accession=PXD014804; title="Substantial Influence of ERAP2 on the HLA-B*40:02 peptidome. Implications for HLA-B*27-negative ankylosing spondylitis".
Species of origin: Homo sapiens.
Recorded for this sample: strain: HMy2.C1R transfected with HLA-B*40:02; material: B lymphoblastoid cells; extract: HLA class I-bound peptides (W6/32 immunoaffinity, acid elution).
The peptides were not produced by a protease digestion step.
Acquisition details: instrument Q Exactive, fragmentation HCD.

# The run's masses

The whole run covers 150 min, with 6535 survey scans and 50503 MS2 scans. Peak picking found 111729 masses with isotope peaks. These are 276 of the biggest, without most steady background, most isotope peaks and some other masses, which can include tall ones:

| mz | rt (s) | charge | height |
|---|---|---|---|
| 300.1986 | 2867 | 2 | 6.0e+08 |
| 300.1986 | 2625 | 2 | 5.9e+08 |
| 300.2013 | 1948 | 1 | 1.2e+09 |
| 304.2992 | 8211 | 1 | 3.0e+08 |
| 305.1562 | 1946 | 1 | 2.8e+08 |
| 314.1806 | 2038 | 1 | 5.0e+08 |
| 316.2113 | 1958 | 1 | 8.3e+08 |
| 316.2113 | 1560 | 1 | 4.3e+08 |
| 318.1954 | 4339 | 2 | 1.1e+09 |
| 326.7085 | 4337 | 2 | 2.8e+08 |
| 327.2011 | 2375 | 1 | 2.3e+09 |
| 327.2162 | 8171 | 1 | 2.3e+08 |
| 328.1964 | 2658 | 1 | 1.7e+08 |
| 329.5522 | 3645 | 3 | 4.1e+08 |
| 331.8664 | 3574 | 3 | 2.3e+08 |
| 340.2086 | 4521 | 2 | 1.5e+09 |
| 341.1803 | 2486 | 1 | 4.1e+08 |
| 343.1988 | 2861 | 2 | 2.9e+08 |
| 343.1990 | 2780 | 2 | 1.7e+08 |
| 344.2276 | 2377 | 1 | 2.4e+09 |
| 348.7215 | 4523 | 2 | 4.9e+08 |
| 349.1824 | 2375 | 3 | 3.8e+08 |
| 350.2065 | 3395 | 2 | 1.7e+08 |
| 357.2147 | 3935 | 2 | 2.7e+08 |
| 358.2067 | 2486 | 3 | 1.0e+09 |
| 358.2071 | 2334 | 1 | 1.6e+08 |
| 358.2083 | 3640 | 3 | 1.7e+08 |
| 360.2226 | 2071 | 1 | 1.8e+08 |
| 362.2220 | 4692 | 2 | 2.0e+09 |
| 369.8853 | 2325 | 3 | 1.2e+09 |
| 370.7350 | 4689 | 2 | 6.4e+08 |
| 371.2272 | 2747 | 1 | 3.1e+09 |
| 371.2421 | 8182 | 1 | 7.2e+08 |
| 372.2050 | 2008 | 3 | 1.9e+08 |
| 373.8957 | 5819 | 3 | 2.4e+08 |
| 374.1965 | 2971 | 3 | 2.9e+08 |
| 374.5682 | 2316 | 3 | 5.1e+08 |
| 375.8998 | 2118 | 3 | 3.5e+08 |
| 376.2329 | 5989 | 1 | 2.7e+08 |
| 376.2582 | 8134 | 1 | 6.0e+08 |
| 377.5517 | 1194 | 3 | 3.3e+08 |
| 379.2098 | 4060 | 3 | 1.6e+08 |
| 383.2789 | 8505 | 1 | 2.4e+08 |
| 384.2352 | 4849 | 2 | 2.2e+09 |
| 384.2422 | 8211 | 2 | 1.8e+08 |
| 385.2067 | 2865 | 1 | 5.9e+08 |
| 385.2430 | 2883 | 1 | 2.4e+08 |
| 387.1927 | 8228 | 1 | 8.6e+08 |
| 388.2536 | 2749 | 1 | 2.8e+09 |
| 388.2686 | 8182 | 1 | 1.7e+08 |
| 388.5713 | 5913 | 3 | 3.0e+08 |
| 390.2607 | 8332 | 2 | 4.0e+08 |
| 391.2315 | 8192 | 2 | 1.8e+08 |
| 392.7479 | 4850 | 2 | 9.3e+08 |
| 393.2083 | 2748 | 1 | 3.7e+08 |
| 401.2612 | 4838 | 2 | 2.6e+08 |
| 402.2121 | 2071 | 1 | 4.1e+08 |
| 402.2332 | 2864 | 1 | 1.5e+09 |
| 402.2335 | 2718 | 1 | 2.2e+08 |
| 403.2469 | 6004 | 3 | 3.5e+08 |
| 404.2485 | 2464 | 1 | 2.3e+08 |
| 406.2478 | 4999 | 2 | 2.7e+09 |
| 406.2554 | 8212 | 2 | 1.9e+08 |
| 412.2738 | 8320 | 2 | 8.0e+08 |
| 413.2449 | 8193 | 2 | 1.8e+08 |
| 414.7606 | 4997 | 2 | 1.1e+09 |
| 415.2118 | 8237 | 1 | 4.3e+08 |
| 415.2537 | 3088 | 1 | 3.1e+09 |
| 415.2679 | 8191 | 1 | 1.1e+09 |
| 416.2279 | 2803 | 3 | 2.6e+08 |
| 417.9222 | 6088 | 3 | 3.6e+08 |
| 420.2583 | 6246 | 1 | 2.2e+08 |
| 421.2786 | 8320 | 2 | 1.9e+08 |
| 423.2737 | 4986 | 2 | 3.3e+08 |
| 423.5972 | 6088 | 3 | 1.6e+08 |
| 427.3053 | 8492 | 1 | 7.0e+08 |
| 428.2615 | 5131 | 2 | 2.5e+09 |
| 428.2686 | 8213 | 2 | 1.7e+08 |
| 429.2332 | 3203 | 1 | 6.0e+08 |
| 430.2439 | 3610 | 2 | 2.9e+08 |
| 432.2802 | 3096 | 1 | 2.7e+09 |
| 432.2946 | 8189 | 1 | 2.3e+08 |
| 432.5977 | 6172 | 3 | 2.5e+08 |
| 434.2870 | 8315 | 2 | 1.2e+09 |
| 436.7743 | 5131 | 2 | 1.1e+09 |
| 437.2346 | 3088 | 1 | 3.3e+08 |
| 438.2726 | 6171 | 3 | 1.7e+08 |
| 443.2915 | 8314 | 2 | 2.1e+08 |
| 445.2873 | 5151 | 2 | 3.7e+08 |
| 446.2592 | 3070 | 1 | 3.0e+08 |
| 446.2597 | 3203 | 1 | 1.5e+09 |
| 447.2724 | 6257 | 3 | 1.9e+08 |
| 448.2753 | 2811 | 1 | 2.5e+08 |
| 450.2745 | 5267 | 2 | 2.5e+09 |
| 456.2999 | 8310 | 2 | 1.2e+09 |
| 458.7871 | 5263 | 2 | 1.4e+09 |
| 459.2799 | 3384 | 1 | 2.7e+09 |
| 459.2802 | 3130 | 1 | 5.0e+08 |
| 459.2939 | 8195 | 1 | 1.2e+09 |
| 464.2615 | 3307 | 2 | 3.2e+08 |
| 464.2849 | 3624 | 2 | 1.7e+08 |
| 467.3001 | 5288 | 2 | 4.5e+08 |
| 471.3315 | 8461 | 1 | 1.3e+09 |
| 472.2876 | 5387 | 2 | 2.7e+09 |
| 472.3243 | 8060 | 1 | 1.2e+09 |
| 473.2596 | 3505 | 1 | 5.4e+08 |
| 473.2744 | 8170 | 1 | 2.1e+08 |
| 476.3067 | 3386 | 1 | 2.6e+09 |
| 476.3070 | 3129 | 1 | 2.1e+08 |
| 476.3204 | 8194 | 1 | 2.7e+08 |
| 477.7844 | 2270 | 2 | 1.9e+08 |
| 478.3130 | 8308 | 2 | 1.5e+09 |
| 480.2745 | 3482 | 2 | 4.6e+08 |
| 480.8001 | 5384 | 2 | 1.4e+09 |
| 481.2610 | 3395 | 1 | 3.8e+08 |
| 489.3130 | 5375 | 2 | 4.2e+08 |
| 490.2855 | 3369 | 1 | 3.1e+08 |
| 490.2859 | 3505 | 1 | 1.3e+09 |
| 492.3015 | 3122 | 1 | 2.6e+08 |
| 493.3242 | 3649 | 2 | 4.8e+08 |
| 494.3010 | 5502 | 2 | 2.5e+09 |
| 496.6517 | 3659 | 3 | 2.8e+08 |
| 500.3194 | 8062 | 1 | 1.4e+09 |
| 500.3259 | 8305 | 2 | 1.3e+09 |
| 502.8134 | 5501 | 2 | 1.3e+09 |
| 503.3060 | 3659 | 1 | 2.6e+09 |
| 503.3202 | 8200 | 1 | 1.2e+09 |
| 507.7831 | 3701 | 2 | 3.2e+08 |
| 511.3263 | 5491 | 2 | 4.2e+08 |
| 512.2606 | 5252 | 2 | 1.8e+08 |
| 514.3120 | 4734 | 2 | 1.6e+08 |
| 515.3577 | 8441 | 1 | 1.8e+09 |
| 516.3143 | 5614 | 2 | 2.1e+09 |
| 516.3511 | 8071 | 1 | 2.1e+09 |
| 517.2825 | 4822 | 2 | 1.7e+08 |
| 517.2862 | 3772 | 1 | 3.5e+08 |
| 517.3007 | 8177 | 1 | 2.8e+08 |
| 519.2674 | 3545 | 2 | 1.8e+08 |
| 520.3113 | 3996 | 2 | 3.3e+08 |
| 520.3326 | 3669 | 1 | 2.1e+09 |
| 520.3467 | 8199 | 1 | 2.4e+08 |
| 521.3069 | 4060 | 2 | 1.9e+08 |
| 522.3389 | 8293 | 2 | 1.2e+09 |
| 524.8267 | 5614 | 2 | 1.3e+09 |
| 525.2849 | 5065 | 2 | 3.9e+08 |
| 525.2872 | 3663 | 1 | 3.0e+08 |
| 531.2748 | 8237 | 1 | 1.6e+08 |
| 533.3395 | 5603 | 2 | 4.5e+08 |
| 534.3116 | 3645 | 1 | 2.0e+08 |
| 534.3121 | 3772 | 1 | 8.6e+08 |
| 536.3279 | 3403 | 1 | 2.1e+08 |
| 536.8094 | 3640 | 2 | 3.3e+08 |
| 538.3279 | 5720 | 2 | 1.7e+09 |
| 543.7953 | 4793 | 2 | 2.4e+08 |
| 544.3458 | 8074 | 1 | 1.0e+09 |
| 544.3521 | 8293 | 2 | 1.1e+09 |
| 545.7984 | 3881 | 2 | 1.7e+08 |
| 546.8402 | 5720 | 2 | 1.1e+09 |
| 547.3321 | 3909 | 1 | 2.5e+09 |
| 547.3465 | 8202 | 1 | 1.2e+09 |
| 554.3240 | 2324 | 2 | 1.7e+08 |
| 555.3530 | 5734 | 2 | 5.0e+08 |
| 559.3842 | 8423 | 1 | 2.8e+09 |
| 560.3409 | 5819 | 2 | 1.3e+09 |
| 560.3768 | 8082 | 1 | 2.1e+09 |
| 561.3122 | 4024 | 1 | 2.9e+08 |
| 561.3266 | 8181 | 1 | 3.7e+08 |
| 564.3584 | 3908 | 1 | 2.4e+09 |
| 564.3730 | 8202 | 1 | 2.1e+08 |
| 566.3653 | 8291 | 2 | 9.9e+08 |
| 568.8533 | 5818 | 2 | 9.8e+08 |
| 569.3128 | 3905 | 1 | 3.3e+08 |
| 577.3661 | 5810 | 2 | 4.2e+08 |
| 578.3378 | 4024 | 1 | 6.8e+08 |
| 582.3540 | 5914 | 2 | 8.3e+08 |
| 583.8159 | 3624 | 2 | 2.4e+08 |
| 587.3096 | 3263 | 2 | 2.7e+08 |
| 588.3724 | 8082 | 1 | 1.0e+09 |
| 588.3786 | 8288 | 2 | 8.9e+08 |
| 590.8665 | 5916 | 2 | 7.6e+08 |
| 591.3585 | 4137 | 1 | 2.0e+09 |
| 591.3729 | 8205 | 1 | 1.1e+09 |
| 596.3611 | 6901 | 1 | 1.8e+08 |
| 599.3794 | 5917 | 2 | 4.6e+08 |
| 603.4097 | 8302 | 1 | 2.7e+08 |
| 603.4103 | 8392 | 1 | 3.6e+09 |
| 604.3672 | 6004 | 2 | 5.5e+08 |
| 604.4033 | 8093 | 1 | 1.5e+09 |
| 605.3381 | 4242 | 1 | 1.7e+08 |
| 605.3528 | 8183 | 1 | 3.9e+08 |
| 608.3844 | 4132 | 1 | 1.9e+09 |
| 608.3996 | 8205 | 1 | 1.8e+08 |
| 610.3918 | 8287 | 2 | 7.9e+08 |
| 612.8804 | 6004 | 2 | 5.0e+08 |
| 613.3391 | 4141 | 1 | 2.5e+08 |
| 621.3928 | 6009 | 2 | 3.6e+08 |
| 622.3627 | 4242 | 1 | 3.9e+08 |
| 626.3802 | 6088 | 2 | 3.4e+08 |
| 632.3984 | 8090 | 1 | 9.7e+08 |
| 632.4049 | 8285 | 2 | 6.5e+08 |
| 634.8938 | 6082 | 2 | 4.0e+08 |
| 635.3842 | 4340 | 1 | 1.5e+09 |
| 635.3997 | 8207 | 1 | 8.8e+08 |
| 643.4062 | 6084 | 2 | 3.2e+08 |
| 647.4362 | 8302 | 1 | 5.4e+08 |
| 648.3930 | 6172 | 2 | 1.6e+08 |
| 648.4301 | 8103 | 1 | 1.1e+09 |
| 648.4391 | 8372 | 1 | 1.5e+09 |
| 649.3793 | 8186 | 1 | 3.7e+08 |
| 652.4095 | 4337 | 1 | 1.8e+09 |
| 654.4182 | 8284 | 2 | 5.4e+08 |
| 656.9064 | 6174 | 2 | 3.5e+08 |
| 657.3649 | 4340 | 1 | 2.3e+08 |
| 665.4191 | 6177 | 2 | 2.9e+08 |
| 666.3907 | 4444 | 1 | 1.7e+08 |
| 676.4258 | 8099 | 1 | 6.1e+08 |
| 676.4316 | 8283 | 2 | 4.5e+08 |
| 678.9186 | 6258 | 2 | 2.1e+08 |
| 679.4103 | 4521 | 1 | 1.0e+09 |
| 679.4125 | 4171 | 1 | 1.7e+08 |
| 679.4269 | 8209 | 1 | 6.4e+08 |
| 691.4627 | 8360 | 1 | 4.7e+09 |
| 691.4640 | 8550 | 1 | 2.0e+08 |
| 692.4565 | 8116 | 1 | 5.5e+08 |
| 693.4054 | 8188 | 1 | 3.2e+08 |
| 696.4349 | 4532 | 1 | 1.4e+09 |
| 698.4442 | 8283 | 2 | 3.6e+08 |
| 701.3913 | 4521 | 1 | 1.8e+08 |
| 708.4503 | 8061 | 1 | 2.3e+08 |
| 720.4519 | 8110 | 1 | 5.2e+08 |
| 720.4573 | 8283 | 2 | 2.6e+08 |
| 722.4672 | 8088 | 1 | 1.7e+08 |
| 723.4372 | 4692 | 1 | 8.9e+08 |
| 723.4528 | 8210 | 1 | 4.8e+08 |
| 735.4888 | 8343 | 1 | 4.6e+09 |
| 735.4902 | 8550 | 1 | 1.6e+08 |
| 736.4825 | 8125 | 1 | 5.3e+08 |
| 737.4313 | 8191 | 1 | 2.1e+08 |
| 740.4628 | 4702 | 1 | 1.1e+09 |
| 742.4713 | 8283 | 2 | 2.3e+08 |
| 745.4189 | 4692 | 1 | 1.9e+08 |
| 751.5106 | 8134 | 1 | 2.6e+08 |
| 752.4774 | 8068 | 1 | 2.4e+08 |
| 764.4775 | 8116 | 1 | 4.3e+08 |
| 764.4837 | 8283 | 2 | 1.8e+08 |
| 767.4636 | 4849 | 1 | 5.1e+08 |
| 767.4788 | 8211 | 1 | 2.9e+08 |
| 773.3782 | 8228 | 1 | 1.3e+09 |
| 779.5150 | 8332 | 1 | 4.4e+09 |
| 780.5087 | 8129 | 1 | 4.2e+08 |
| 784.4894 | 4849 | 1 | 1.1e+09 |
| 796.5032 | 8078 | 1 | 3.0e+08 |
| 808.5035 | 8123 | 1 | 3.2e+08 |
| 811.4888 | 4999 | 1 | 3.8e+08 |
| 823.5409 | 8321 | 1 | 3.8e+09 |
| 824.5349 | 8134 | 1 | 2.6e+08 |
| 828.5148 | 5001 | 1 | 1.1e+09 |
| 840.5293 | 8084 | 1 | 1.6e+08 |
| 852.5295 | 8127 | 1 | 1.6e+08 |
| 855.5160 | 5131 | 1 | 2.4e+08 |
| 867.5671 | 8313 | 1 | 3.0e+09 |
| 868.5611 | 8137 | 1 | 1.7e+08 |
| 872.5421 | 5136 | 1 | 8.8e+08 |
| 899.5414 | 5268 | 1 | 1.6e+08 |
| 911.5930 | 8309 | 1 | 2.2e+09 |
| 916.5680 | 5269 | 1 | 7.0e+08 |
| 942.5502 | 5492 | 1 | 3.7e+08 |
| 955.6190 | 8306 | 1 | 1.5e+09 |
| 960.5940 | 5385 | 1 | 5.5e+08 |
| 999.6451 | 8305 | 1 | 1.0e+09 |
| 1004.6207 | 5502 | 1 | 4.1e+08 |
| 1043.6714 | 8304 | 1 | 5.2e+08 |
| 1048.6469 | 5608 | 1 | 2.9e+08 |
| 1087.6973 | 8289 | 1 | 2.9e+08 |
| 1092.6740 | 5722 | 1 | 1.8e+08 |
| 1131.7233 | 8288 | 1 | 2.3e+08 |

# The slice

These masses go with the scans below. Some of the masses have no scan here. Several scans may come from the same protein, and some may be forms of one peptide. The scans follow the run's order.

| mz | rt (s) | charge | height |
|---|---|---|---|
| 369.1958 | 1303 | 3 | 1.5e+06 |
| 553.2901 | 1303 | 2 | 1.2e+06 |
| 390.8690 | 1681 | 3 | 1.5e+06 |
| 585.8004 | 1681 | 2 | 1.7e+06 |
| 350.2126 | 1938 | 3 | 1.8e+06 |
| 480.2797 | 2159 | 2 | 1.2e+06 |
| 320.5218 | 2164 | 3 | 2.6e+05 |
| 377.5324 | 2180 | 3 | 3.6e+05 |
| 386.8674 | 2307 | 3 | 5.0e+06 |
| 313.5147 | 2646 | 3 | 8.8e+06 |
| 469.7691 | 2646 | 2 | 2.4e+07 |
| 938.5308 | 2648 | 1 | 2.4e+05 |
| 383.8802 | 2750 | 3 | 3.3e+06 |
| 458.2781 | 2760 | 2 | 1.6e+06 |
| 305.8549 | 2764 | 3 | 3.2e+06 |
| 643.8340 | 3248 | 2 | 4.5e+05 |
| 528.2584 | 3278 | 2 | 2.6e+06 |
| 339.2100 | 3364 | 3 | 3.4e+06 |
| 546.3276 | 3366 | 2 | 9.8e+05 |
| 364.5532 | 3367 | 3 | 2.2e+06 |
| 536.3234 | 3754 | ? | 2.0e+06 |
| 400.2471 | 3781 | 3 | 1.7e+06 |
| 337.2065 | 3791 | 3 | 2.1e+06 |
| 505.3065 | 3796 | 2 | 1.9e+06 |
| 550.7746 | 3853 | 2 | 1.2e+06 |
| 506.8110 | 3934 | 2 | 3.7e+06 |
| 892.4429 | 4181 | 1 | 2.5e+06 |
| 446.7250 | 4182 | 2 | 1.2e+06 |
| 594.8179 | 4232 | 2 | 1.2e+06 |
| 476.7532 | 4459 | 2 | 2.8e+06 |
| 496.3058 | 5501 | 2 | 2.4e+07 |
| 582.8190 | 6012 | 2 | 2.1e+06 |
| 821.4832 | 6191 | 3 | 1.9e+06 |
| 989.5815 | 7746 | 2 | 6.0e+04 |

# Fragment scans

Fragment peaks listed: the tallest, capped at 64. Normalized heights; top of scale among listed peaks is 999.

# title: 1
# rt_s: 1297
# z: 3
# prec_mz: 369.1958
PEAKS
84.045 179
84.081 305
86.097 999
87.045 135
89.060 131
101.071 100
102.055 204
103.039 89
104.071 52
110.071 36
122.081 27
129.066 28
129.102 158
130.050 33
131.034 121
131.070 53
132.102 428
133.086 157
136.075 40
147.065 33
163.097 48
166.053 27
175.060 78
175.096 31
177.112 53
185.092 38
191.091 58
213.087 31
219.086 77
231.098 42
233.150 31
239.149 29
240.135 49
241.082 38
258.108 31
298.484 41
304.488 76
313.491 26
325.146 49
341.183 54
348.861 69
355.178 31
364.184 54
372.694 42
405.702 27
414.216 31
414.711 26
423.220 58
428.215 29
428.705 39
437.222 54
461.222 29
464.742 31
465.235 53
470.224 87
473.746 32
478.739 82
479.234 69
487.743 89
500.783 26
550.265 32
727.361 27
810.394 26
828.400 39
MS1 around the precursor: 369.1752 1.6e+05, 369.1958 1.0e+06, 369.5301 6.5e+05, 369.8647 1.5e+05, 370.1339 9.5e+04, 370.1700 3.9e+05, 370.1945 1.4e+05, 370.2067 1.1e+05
Top candidate: KEKTEQETL (90%)
Source protein: Sperm-associated antigen 5 (SPAG5, Q96R06)
Fragment matches:
84.045	imm E-H2O
84.081	imm K-NH3
86.097	imm L/I
101.071	imm Q
102.055	imm E
132.102	y1
233.150	y2
240.135	b2-H2O
364.184	b6-NH3^2
372.694	b6^2
428.215	b7-H2O^2
428.705	b7-NH3^2
437.222	b7^2
478.739	b8-H2O^2
479.234	b8-NH3^2
487.743	b8^2
727.361	b6-NH3

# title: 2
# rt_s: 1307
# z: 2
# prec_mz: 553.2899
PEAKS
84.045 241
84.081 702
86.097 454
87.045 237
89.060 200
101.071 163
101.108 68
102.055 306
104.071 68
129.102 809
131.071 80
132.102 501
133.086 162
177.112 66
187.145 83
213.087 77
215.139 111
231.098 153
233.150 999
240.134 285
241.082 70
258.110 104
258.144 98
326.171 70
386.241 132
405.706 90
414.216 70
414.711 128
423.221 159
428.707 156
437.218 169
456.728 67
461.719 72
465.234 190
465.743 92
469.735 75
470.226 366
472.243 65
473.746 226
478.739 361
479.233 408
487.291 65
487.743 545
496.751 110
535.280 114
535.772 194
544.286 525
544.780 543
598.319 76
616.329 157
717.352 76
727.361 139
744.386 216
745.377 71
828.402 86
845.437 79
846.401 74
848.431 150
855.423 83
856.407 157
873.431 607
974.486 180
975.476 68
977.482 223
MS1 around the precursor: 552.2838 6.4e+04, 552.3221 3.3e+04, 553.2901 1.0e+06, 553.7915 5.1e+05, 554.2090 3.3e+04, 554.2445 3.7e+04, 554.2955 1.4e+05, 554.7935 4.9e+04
The same neutral mass as scan 1, in a different charge state and at about the same time. Shared peaks include that scan's b7^2, b8^2, y1 and y2.
Top candidate: KEKTEQETL (99%)
Source protein: Sperm-associated antigen 5 (SPAG5, Q96R06)
Fragment matches:
84.045	imm E-H2O
84.081	imm K-NH3
86.097	imm L/I
101.071	imm Q
101.108	a1
102.055	imm E
132.102	y1
213.087	internal TE-H2O
215.139	y2-H2O
231.098	internal TE
233.150	y2
240.134	b2-H2O
258.110	internal EQ
258.144	b2
386.241	b3
428.707	b7-NH3^2
437.218	b7^2
472.243	y4-H2O
478.739	b8-H2O^2
479.233	b8-NH3^2
487.291	b4
487.743	b8^2
544.286	precursor-H2O^2
544.780	precursor-NH3^2
598.319	b5-H2O
616.329	b5
727.361	b6-NH3
744.386	b6
845.437	a7
848.431	y7
855.423	b7-H2O
856.407	b7-NH3
873.431	b7
974.486	b8
977.482	y8

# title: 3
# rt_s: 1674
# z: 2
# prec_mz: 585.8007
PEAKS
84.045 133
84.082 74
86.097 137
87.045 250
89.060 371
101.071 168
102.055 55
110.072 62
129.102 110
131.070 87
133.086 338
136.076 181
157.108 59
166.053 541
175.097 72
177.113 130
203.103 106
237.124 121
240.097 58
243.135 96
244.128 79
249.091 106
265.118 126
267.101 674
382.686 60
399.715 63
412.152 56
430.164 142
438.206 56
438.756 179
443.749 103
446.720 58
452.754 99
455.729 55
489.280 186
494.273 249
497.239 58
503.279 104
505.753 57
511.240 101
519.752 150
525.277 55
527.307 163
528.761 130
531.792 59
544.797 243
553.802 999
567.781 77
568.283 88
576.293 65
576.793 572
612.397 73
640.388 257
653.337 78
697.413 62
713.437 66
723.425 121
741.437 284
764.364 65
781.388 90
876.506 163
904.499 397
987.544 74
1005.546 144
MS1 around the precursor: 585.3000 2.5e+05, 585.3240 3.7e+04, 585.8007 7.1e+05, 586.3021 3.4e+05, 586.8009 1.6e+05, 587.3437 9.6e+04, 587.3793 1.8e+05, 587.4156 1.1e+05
Top candidate: RQNKLTYTM[Oxidation] (99%)
Source protein: U5 small nuclear ribonucleoprotein 40 kDa protein (SNRNP40, Q96DI7)
Fragment matches:
84.045	imm Q-NH3
84.082	imm K-NH3
86.097	imm L/I
101.071	imm Q
102.055	y1-CH4SO
136.076	imm Y
166.053	y1
203.103	y2-CH4SO
237.124	internal TY-CO
249.091	y2-H2O
265.118	internal TY
267.101	y2
412.152	y3-H2O
430.164	y3
443.749	b7-H2O^2
452.754	b7^2
494.273	b8-H2O^2
503.279	b8^2
527.307	b4
553.802	precursor-CH4SO^2
576.793	precursor-H2O^2
612.397	a5
640.388	b5
713.437	a6
723.425	b6-H2O
741.437	b6
876.506	a7
904.499	b7
987.544	b8-H2O
1005.546	b8

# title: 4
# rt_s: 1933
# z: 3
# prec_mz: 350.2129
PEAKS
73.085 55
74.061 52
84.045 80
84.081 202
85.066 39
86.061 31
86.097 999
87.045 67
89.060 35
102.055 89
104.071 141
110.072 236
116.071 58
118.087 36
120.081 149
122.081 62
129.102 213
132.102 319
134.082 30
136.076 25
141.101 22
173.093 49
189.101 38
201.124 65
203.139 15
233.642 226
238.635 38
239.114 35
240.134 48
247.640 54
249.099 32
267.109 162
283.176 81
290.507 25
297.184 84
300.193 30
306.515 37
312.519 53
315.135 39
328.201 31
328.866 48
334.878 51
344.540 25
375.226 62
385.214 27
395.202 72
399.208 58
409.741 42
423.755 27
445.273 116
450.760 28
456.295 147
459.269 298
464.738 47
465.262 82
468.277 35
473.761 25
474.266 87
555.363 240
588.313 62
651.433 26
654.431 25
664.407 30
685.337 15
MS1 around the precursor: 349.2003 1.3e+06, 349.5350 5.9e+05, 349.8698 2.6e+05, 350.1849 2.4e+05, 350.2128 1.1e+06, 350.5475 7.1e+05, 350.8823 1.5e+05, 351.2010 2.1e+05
Top candidate: HEKVVRPAL (99%)
Source protein: Tubulin monoglutamylase TTLL4 (TTLL4, Q14679)
Fragment matches:
84.045	imm E-H2O
84.081	imm K-NH3
86.097	imm L/I
102.055	imm E
110.072	imm H
132.102	y1
189.101	b3-H2O^2
203.139	y2
238.635	b4-H2O^2
239.114	a2
247.640	b4^2
249.099	b2-H2O
267.109	b2
300.193	y3
344.540	precursor-NH3^3
375.226	b6^2
395.202	b3
423.755	b7^2
450.760	b8-NH3^2
456.295	y4
459.269	b8^2
555.363	y5
654.431	y6

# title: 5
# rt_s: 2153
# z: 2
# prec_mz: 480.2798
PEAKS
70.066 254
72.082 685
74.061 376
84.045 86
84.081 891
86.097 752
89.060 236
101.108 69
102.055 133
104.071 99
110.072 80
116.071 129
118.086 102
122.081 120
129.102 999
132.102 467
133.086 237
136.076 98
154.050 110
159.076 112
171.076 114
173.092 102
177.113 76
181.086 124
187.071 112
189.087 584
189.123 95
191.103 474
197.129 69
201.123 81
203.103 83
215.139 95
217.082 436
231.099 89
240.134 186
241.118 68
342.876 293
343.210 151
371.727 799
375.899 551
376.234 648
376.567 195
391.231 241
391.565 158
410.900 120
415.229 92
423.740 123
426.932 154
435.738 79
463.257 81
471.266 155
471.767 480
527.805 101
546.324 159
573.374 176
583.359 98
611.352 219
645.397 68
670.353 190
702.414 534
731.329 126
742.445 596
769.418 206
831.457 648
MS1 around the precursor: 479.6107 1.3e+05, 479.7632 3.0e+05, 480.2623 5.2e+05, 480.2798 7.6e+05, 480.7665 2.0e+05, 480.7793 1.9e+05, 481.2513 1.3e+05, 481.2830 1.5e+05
Top candidate: KEEAIRTL (99%)
Source protein: Sperm-associated antigen 5 (SPAG5, Q96R06)
Fragment matches:
74.061	imm T
84.045	imm E-H2O
84.081	imm K-NH3
86.097	imm L/I
101.108	a1
102.055	imm E
132.102	y1
215.139	y2-H2O
240.134	b2-H2O
241.118	b2-NH3
471.266	precursor-H2O^2
471.767	precursor-NH3^2
573.374	y5
702.414	y6
831.457	y7

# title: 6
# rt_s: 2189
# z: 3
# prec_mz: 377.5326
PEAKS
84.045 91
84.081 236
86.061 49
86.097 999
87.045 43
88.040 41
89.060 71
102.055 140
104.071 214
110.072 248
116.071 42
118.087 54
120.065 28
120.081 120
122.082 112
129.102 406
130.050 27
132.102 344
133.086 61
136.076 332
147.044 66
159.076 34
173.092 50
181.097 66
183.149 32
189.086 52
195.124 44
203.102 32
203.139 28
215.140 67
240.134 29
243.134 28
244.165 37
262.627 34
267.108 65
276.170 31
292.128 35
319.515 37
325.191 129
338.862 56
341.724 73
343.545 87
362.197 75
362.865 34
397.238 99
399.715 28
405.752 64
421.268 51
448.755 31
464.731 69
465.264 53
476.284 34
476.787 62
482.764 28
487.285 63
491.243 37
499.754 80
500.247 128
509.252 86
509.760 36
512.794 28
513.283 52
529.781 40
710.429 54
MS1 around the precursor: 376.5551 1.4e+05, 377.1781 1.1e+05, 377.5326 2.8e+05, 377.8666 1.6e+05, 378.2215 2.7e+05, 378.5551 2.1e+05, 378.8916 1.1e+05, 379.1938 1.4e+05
Top candidate: HEKEEFKAL (65%); or none of these (35%)
Source protein: Neurofibromin (NF1, P21359), if the peptide is right
Fragment matches:
84.045	imm E-H2O
84.081	imm K-NH3
86.097	imm L/I
102.055	imm E
110.072	imm H
120.081	imm F
132.102	y1
203.139	y2
262.627	b4^2
267.108	b2
464.731	b7^2
491.243	b8-H2O^2
500.247	b8^2

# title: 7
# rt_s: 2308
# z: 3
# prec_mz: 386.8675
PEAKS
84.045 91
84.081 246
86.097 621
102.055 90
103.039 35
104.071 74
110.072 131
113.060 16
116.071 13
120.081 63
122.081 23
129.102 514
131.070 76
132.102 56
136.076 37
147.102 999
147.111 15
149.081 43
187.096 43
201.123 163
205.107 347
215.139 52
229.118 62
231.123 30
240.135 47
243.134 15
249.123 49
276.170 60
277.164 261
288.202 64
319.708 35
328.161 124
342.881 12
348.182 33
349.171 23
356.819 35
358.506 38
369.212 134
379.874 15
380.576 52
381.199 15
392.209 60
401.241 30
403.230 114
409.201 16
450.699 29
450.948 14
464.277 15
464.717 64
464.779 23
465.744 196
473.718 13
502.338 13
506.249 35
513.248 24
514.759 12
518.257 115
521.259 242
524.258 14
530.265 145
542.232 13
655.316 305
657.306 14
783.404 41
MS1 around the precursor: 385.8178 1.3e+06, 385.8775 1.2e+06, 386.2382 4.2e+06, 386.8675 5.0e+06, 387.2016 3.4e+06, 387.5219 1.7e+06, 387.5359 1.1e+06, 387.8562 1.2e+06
Top candidate: VEFKHDDRL (99%)
Source protein: Protein transport protein Sec24C (SEC24C, P53992)
Fragment matches:
84.045	imm E-H2O
84.081	imm K-NH3
86.097	imm L/I
102.055	imm E
110.072	imm H
120.081	imm F
132.102	y1
201.123	a2
229.118	b2
288.202	y2
328.161	y5^2
392.209	y6^2
403.230	y3
465.744	y7^2
518.257	y4
521.259	y8-H2O^2
530.265	y8^2
655.316	y5
783.404	y6

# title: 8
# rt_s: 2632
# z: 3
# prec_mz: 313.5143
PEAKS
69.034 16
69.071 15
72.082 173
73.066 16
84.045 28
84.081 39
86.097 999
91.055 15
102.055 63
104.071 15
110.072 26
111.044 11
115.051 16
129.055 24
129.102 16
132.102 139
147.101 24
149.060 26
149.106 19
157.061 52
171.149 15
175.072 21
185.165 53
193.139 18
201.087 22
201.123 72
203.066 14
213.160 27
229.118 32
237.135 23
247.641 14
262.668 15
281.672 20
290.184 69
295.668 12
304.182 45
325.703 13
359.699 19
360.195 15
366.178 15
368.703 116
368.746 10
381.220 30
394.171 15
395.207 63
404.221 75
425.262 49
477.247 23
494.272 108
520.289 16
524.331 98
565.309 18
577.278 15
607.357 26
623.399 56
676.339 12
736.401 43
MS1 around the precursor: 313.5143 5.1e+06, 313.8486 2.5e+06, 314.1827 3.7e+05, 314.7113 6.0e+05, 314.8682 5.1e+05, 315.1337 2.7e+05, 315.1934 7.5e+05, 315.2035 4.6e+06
Top candidate: KEHVIEAL (99%)
Source protein: Large ribosomal subunit protein uL16 (RPL10, P27635)
Fragment matches:
72.082	imm V
84.045	imm E-H2O
84.081	imm K-NH3
86.097	imm L/I
102.055	imm E
110.072	imm H
132.102	y1
185.165	internal VI-CO
201.087	internal EA
213.160	internal VI
237.135	internal HV
247.641	b4^2
295.668	b5-NH3^2
304.182	b5^2
359.699	b6-H2O^2
366.178	internal EHV
368.703	b6^2
395.207	b3
404.221	b7^2
477.247	b4-NH3
494.272	b4
607.357	b5
736.401	b6

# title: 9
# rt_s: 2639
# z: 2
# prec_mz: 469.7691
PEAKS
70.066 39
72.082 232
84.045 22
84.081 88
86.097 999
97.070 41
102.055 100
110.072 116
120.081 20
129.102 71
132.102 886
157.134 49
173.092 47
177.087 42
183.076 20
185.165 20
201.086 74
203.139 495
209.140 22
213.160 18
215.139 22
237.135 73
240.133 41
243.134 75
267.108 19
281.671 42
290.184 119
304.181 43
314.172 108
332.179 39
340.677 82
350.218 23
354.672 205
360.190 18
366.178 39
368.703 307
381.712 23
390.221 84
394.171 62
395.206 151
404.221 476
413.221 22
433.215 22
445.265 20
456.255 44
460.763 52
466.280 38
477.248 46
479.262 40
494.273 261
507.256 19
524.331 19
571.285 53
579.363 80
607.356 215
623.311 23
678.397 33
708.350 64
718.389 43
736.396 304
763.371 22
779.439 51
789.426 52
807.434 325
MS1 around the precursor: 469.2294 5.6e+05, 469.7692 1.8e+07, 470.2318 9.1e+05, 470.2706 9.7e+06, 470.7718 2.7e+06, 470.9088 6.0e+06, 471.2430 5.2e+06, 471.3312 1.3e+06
Same neutral mass as scan 8, in a different charge state and at about the same time. The peaks in common include scan 8's b3, b4, b5, b5^2, b6, b6^2, b7^2 and y1.
Top candidate: KEHVIEAL (99%)
Source protein: Large ribosomal subunit protein uL16 (RPL10, P27635)
Fragment matches:
72.082	imm V
84.045	imm E-H2O
84.081	imm K-NH3
86.097	imm L/I
102.055	imm E
110.072	imm H
132.102	y1
173.092	internal EA-CO
183.076	internal EA-H2O
185.165	internal VI-CO
201.086	internal EA
203.139	y2
209.140	internal HV-CO
213.160	internal VI
215.139	internal IE-CO
237.135	internal HV
240.133	b2-H2O
243.134	internal IE
267.108	internal EH
304.181	b5^2
314.172	y3-H2O
332.179	y3
350.218	internal HVI
360.190	b6-NH3^2
366.178	internal EHV
368.703	b6^2
395.206	b3
404.221	b7^2
445.265	y4
460.763	precursor-H2O^2
466.280	a4
477.248	b4-NH3
479.262	internal EHVI
494.273	b4
579.363	a5
607.356	b5
718.389	b6-H2O
736.396	b6
779.439	a7
789.426	b7-H2O
807.434	b7

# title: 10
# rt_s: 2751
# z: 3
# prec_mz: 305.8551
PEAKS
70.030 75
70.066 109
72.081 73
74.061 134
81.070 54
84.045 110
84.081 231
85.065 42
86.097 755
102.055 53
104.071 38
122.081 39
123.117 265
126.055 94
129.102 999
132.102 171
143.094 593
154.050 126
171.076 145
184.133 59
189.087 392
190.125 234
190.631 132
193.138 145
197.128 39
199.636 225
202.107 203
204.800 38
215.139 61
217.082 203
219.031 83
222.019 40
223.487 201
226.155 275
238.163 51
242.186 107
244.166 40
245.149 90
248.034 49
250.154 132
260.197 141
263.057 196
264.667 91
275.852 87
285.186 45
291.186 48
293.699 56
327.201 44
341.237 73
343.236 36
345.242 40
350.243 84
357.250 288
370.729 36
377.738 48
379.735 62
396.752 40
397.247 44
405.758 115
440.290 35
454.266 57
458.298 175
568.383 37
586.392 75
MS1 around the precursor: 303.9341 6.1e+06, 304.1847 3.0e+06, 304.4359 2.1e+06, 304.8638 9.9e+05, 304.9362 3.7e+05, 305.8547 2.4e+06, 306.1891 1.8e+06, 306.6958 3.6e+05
Top candidate: SELKTPKL (99%)
Source protein: Intermembrane lipid transfer protein VPS13C (VPS13C, Q709C8)
Fragment matches:
70.066	imm P
74.061	imm T
84.045	imm E-H2O
84.081	imm K-NH3
86.097	imm L/I
102.055	imm E
132.102	y1
189.087	a2
217.082	b2
242.186	y2-H2O
260.197	y2
285.186	y5-NH3^2
293.699	y5^2
327.201	internal KTP
341.237	y6-H2O^2
343.236	internal LKT
350.243	y6^2
357.250	y3
405.758	y7-H2O^2
440.290	y4-H2O
458.298	y4
568.383	y5-H2O
586.392	y5

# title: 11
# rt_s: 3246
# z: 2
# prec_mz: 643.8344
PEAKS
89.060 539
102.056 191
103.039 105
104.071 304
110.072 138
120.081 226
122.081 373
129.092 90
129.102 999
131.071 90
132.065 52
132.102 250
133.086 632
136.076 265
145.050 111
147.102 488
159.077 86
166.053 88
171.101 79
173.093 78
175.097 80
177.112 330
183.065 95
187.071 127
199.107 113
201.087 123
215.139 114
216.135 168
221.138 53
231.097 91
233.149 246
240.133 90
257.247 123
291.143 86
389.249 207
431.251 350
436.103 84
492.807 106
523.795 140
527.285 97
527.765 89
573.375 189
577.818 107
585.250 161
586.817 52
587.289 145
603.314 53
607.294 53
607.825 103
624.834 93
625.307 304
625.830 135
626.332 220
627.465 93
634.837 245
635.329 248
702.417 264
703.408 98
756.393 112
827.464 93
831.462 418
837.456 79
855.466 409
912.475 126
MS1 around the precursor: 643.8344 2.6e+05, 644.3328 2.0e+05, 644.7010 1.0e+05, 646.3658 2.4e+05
Against scan 5, this peptide measures about 327.11 Da heavier. Recurring here: scan 5's y1, y5, y6 and y7.
Top candidate: [Gln->pyro-Glu]-QESKEEAIRTL (99%)
Source protein: Sperm-associated antigen 5 (SPAG5, Q96R06)
Fragment matches:
102.056	imm E
132.102	y1
215.139	y2-H2O
233.149	y2
389.249	y3
523.795	y9^2
527.765	b9^2
573.375	y5
585.250	b5
634.837	precursor-H2O^2
635.329	precursor-NH3^2
702.417	y6
831.462	y7

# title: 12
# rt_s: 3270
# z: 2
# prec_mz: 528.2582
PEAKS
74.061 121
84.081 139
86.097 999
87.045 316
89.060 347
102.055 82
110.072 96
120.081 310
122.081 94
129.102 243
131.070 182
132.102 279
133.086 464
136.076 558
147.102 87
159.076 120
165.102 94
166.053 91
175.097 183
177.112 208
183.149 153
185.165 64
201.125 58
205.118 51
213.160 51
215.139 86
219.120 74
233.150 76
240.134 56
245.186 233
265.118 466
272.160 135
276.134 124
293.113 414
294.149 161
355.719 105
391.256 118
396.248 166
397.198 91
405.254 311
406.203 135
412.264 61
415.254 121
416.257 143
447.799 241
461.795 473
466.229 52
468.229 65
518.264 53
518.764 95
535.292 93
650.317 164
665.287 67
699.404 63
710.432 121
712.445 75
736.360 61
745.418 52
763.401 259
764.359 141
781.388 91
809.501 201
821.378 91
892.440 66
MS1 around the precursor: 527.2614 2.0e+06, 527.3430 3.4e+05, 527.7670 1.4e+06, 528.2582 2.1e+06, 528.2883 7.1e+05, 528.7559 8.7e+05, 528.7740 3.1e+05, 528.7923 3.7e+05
Top candidate: YEIDLQKM[Oxidation] (99%)
Source protein: Poly [ADP-ribose] polymerase 1 (PARP1, P09874)
Fragment matches:
84.081	imm K-NH3
86.097	imm L/I
102.055	imm E
136.076	imm Y
166.053	y1
265.118	a2
293.113	b2
294.149	y2
518.264	y4-NH3
535.292	y4
650.317	y5
699.404	y6-CH4SO
763.401	y6
892.440	y7

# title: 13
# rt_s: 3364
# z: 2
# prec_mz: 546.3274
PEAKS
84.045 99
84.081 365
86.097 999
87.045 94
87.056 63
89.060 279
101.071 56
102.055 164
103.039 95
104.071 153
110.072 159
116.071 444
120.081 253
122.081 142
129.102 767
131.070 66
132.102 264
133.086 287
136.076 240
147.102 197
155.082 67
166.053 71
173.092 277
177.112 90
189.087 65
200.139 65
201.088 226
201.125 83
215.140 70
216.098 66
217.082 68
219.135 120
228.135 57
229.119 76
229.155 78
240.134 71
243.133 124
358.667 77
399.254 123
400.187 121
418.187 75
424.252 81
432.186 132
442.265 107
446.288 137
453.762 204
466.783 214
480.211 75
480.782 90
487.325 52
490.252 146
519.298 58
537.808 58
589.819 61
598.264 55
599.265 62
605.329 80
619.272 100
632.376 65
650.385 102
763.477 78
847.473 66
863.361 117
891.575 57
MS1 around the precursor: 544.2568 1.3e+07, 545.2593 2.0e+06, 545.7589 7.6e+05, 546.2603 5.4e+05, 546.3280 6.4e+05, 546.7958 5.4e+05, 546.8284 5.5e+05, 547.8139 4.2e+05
Top candidate: AEKLYKNIL (99%)
Source protein: RNA polymerase-associated protein CTR9 homolog (CTR9, Q6PD62)
Fragment matches:
84.045	imm E-H2O
84.081	imm K-NH3
86.097	imm L/I
87.056	imm N
102.055	imm E
132.102	y1
136.076	imm Y
173.092	a2
201.088	b2
424.252	b4-H2O
442.265	b4
446.288	y7^2
480.782	b8^2
487.325	y4
537.808	precursor-NH3^2
605.329	b5
650.385	y5
763.477	y6
847.473	b7
891.575	y7

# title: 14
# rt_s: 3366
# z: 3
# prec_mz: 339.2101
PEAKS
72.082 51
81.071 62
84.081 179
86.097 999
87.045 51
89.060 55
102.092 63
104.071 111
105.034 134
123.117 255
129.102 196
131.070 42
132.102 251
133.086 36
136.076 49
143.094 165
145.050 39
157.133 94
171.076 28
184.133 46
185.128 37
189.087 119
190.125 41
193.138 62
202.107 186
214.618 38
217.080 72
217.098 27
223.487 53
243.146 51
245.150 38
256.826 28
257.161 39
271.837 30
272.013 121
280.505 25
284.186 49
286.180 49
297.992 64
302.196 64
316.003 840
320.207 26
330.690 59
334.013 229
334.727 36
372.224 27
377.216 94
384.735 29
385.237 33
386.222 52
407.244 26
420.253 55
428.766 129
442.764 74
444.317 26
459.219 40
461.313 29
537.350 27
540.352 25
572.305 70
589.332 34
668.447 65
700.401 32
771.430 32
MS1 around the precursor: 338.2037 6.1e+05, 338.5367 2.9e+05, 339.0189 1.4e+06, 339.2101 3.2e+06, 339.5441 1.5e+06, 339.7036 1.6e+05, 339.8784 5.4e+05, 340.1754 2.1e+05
Top candidate: SEKNLKALL (80%); or KKDEALKAL (15%)
More than one sequence is compatible with the scan.
Source protein: MSL complex subunit 3 (MSL3, Q8N5Y2), if the peptide is right
Fragment matches (best match):
84.081	imm K-NH3
86.097	imm L/I
132.102	y1
189.087	a2
217.080	b2
377.216	b7-H2O^2
386.222	b7^2
442.764	b8^2
444.317	y4
459.219	b4
572.305	b5
700.401	b6
771.430	b7

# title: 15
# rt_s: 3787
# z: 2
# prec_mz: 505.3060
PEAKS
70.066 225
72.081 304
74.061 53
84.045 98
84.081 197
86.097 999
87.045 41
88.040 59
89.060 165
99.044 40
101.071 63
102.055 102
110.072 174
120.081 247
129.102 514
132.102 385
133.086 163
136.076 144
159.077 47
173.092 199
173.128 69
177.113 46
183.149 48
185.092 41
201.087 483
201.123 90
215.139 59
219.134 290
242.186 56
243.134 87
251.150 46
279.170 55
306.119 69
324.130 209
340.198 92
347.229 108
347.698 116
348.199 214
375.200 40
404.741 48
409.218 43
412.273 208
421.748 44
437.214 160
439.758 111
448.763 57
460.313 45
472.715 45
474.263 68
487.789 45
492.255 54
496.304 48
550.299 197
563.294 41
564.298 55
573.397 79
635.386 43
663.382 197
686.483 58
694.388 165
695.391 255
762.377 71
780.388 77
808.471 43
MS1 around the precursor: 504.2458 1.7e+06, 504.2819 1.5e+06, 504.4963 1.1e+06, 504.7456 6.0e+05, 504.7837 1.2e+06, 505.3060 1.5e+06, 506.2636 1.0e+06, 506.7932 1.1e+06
Top candidate: GEHLLLKSL (99%)
Source protein: Mitochondrial outer membrane protein SLC25A46 (SLC25A46, Q96AG3)
Fragment matches:
84.045	imm E-H2O
84.081	imm K-NH3
86.097	imm L/I
102.055	imm E
110.072	imm H
132.102	y1
159.077	a2
201.123	y2-H2O
219.134	y2
306.119	b3-H2O
324.130	b3
347.229	y3
409.218	a4
412.273	y7^2
437.214	b4
439.758	b8^2
460.313	y4
496.304	precursor-H2O^2
550.299	b5
573.397	y5
635.386	a6
663.382	b6
686.483	y6

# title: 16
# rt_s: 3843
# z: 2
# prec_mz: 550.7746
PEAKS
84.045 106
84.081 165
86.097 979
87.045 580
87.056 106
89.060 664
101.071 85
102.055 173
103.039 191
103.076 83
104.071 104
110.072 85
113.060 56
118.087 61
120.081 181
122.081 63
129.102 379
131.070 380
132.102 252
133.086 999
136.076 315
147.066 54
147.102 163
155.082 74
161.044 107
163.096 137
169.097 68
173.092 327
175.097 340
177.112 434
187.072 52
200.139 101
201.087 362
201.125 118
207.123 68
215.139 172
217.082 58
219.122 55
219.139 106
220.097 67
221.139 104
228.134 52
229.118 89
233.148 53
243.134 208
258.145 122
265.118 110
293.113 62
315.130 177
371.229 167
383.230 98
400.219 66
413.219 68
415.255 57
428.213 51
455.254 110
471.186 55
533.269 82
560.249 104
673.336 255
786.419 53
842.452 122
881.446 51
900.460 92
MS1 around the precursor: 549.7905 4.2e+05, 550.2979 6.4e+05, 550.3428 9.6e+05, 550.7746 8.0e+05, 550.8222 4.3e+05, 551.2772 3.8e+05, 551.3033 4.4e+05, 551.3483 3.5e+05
Top candidate: AENILM[Oxidation]GHSL (99%)
Source protein: Protein TALPID3 (KIAA0586, Q9BVV6)
Fragment matches:
84.045	imm E-H2O
86.097	imm L/I
87.056	imm N
102.055	imm E
110.072	imm H
132.102	y1
173.092	a2
201.087	b2
201.125	y2-H2O
315.130	b3
400.219	a4
413.219	y4
428.213	b4
560.249	y5
673.336	y6
786.419	y7
900.460	y8

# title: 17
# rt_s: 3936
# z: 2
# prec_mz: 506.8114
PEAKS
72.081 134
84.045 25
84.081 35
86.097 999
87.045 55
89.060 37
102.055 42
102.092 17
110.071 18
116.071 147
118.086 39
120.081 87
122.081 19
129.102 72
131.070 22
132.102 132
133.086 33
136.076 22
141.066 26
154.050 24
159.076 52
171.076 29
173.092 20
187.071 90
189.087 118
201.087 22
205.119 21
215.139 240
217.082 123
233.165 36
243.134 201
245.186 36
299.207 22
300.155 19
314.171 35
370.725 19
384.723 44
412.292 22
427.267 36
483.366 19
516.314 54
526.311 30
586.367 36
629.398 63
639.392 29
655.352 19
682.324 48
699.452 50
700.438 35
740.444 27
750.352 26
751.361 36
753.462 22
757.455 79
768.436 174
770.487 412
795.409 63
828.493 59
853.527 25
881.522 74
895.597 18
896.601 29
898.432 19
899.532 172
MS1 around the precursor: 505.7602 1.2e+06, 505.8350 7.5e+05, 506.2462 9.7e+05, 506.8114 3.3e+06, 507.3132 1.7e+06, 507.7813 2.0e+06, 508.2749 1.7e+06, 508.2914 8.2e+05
Top candidate: IEAIRGQIL (99%)
Source protein: Transforming growth factor beta-1 proprotein (TGFB1, P01137) (or a close relative)
Fragment matches:
84.045	imm E-H2O
86.097	imm L/I
102.055	imm E
132.102	y1
173.092	internal EA-CO
201.087	internal EA
215.139	a2
243.134	b2
245.186	y2
314.171	b3
384.723	b7^2
586.367	y5
699.452	y6
740.444	a7
753.462	y7-NH3
768.436	b7
770.487	y7
853.527	a8
881.522	b8
899.532	y8

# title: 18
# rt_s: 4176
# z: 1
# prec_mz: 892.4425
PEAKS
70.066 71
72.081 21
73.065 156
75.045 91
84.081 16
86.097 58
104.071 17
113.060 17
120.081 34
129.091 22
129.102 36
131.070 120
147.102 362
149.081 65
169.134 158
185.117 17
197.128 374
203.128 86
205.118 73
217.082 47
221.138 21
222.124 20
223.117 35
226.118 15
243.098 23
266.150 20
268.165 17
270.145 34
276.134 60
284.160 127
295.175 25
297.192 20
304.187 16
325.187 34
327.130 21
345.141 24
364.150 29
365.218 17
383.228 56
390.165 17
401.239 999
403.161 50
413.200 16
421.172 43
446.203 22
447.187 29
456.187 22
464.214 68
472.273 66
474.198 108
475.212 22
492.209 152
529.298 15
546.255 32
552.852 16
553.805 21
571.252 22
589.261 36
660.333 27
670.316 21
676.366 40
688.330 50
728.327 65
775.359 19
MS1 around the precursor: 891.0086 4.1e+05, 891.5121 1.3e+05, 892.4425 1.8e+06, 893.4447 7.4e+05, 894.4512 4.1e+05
Top candidate: SEFGAPVSV (99%)
Source protein: Proline-, glutamic acid- and leucine-rich protein 1 (PELP1, Q8IZL8)
Fragment matches:
70.066	imm P
72.081	imm V
120.081	imm F
169.134	internal PV-CO
197.128	internal PV
205.118	y2
217.082	b2
226.118	internal GAP
266.150	internal PVS-H2O
268.165	internal APV
276.134	internal FGA
284.160	internal PVS
304.187	y3
325.187	internal GAPV
364.150	b3
383.228	y4-H2O
401.239	y4
403.161	b4-H2O
421.172	b4
464.214	a5
472.273	y5
474.198	b5-H2O
492.209	b5
529.298	y6
571.252	b6-H2O
589.261	b6
660.333	a7
670.316	b7-H2O
676.366	y7
688.330	b7
775.359	b8

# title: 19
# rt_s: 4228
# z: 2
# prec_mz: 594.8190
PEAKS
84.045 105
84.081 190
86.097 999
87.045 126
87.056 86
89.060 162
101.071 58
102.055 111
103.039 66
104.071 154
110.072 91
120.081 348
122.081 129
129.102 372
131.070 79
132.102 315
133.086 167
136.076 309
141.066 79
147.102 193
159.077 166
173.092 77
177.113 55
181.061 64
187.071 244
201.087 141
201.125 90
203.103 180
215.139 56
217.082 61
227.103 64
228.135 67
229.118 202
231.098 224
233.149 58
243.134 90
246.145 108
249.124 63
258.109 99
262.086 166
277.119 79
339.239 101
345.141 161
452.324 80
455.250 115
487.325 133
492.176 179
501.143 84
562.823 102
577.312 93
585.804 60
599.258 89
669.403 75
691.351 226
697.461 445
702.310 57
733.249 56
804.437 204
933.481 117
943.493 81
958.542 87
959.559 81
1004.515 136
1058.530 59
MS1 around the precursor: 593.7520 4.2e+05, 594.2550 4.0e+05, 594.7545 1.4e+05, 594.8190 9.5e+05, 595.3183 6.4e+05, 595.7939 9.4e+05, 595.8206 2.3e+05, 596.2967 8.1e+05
Top candidate: TENM[Oxidation]PIKINL (99%)
Source protein: Eukaryotic translation initiation factor 2 subunit 1 (EIF2S1, P05198)
Fragment matches:
84.045	imm E-H2O
84.081	imm K-NH3
86.097	imm L/I
87.056	imm N
102.055	imm E
132.102	y1
203.103	a2
228.135	y2-H2O
229.118	y2-NH3
231.098	b2
246.145	y2
339.239	internal PIK
345.141	b3
452.324	internal PIKI
487.325	y4
492.176	b4
562.823	precursor-CH4SO^2
697.461	y6
702.310	b6
943.493	b8
958.542	y8

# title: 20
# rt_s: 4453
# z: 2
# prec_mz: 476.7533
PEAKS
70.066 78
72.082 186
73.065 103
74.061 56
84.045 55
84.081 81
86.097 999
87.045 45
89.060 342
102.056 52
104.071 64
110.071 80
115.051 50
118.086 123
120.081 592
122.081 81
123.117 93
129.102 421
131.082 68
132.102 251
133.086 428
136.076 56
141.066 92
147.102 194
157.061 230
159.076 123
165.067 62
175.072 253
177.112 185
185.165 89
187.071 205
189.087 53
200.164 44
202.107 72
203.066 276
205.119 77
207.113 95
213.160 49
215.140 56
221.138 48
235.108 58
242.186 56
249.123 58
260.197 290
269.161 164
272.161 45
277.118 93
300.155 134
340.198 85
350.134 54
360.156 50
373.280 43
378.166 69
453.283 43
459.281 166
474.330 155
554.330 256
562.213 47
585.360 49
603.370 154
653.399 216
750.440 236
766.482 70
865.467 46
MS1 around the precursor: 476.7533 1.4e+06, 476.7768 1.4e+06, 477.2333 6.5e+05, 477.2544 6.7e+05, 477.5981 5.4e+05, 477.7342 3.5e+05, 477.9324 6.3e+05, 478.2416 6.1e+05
Top candidate: SDFETIKL (99%)
Source protein: Microtubule-associated serine/threonine-protein kinase 3 (MAST3, O60307) (or a close relative)
Fragment matches:
74.061	imm T
84.045	imm E-H2O
84.081	imm K-NH3
86.097	imm L/I
102.056	imm E
120.081	imm F
132.102	y1
175.072	a2
203.066	b2
242.186	y2-H2O
260.197	y2
350.134	b3
360.156	internal FET-H2O
373.280	y3
378.166	internal FET
474.330	y4
562.213	b5-H2O
585.360	y5-H2O
603.370	y5
750.440	y6
865.467	y7
Further peaks fit a co-eluting peptide: GEIVTIAHL, 2+, precursor 476.78. Ions: b2 187.071, y2 269.161, b3 300.155, y3 340.198, y4 453.283, y5 554.330, y6 653.399, y7 766.482

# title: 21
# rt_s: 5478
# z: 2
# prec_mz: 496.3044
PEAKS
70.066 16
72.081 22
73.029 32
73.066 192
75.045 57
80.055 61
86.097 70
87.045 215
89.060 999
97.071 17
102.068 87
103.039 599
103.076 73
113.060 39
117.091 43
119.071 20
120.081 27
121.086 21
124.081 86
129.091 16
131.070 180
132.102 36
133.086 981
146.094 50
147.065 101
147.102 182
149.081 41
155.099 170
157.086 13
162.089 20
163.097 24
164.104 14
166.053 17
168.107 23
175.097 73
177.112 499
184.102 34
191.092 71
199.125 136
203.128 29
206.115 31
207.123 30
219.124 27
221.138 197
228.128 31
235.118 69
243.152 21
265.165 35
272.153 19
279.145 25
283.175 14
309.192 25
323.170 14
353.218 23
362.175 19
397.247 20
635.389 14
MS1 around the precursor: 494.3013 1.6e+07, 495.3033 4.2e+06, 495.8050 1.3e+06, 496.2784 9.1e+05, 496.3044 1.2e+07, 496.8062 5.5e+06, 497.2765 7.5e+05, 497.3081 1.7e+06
Top candidate: no confident match

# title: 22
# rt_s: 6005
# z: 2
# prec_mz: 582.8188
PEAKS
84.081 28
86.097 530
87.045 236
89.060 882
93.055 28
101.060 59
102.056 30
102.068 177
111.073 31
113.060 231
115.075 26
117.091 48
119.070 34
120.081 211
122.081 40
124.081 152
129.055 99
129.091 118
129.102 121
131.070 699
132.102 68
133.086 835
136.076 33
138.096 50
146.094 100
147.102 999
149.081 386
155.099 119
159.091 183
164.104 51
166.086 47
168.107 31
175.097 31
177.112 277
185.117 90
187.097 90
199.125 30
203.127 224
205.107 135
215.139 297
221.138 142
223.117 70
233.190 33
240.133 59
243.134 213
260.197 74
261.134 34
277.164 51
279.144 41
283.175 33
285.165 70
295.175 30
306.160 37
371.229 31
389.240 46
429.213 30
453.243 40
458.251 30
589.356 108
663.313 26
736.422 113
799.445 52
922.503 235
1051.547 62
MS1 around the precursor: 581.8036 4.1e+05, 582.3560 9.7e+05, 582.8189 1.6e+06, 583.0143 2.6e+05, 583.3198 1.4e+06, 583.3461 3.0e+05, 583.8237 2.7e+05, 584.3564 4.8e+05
Top candidate: IEWFSIEKL (99%)
Source protein: m7GpppN-mRNA hydrolase (DCP2, Q8IU60)
Fragment matches:
84.081	imm K-NH3
86.097	imm L/I
102.056	imm E
120.081	imm F
132.102	y1
159.091	imm W
215.139	a2
243.134	b2
260.197	y2
371.229	y3-H2O
389.240	y3
429.213	b3
453.243	y7-NH3^2
589.356	y5
663.313	b5
736.422	y6
922.503	y7
1051.547	y8

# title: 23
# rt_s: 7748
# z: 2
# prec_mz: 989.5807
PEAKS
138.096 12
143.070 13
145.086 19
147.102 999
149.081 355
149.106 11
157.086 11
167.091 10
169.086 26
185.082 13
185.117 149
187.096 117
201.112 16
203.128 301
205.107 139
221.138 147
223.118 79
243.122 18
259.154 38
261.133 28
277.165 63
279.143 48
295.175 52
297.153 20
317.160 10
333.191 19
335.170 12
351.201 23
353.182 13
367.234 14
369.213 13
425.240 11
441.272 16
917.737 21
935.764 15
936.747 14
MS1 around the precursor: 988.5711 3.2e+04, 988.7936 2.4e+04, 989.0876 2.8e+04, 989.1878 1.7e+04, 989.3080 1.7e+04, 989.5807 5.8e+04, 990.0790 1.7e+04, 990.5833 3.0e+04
Top candidate: none found

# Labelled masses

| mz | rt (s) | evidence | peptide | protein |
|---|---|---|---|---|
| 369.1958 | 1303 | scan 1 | KEKTEQETL | SPAG5 |
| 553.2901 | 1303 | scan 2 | KEKTEQETL | SPAG5 |
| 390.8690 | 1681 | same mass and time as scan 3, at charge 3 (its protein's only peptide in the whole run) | RQNKLTYTM[Oxidation] | SNRNP40 (rests on one peptide) |
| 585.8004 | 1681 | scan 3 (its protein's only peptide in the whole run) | RQNKLTYTM[Oxidation] | SNRNP40 (rests on one peptide) |
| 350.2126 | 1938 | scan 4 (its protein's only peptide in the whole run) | HEKVVRPAL | TTLL4 (rests on one peptide) |
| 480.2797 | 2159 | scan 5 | KEEAIRTL | SPAG5 |
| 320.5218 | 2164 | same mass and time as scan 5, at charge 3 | KEEAIRTL | SPAG5 |
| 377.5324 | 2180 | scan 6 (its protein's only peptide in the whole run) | HEKEEFKAL (uncertain) | NF1, if the peptide is right (rests on one peptide) |
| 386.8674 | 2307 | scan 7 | VEFKHDDRL | SEC24C |
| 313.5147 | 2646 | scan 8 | KEHVIEAL | RPL10 |
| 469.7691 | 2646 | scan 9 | KEHVIEAL | RPL10 |
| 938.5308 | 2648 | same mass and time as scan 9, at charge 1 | KEHVIEAL | RPL10 |
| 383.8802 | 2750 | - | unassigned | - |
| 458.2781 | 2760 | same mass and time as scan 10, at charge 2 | SELKTPKL | VPS13C |
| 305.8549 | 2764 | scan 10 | SELKTPKL | VPS13C |
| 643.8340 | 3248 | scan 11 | [Gln->pyro-Glu]-QESKEEAIRTL | SPAG5 |
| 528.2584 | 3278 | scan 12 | YEIDLQKM[Oxidation] | PARP1 |
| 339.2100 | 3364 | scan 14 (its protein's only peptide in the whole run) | SEKNLKALL (uncertain) | MSL3, if the peptide is right (rests on one peptide) |
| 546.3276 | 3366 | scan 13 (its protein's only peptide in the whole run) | AEKLYKNIL | CTR9 (rests on one peptide) |
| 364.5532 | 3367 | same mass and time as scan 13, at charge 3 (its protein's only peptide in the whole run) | AEKLYKNIL | CTR9 (rests on one peptide) |
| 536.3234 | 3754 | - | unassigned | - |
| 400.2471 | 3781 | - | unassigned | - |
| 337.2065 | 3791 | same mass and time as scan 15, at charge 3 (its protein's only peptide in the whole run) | GEHLLLKSL | SLC25A46 (rests on one peptide) |
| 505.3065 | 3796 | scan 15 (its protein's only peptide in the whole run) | GEHLLLKSL | SLC25A46 (rests on one peptide) |
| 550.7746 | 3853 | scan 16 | AENILM[Oxidation]GHSL | KIAA0586 |
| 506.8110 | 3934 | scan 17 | IEAIRGQIL | TGFB1 (or a close relative) |
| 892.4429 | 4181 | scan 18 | SEFGAPVSV | PELP1 |
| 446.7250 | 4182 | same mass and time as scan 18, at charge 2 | SEFGAPVSV | PELP1 |
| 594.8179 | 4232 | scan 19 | TENM[Oxidation]PIKINL | EIF2S1 |
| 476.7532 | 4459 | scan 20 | SDFETIKL | MAST3 (or a close relative) |
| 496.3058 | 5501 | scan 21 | unassigned | - |
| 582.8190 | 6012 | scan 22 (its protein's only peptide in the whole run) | IEWFSIEKL | DCP2 (rests on one peptide) |
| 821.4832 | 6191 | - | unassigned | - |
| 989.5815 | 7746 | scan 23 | unassigned | - |

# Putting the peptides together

- Scans 1, 2, 5 and 11: 3 peptides of Sperm-associated antigen 5 (SPAG5, Q96R06). These scans cover residues 893-901 and 988-998 of its 1193 residues.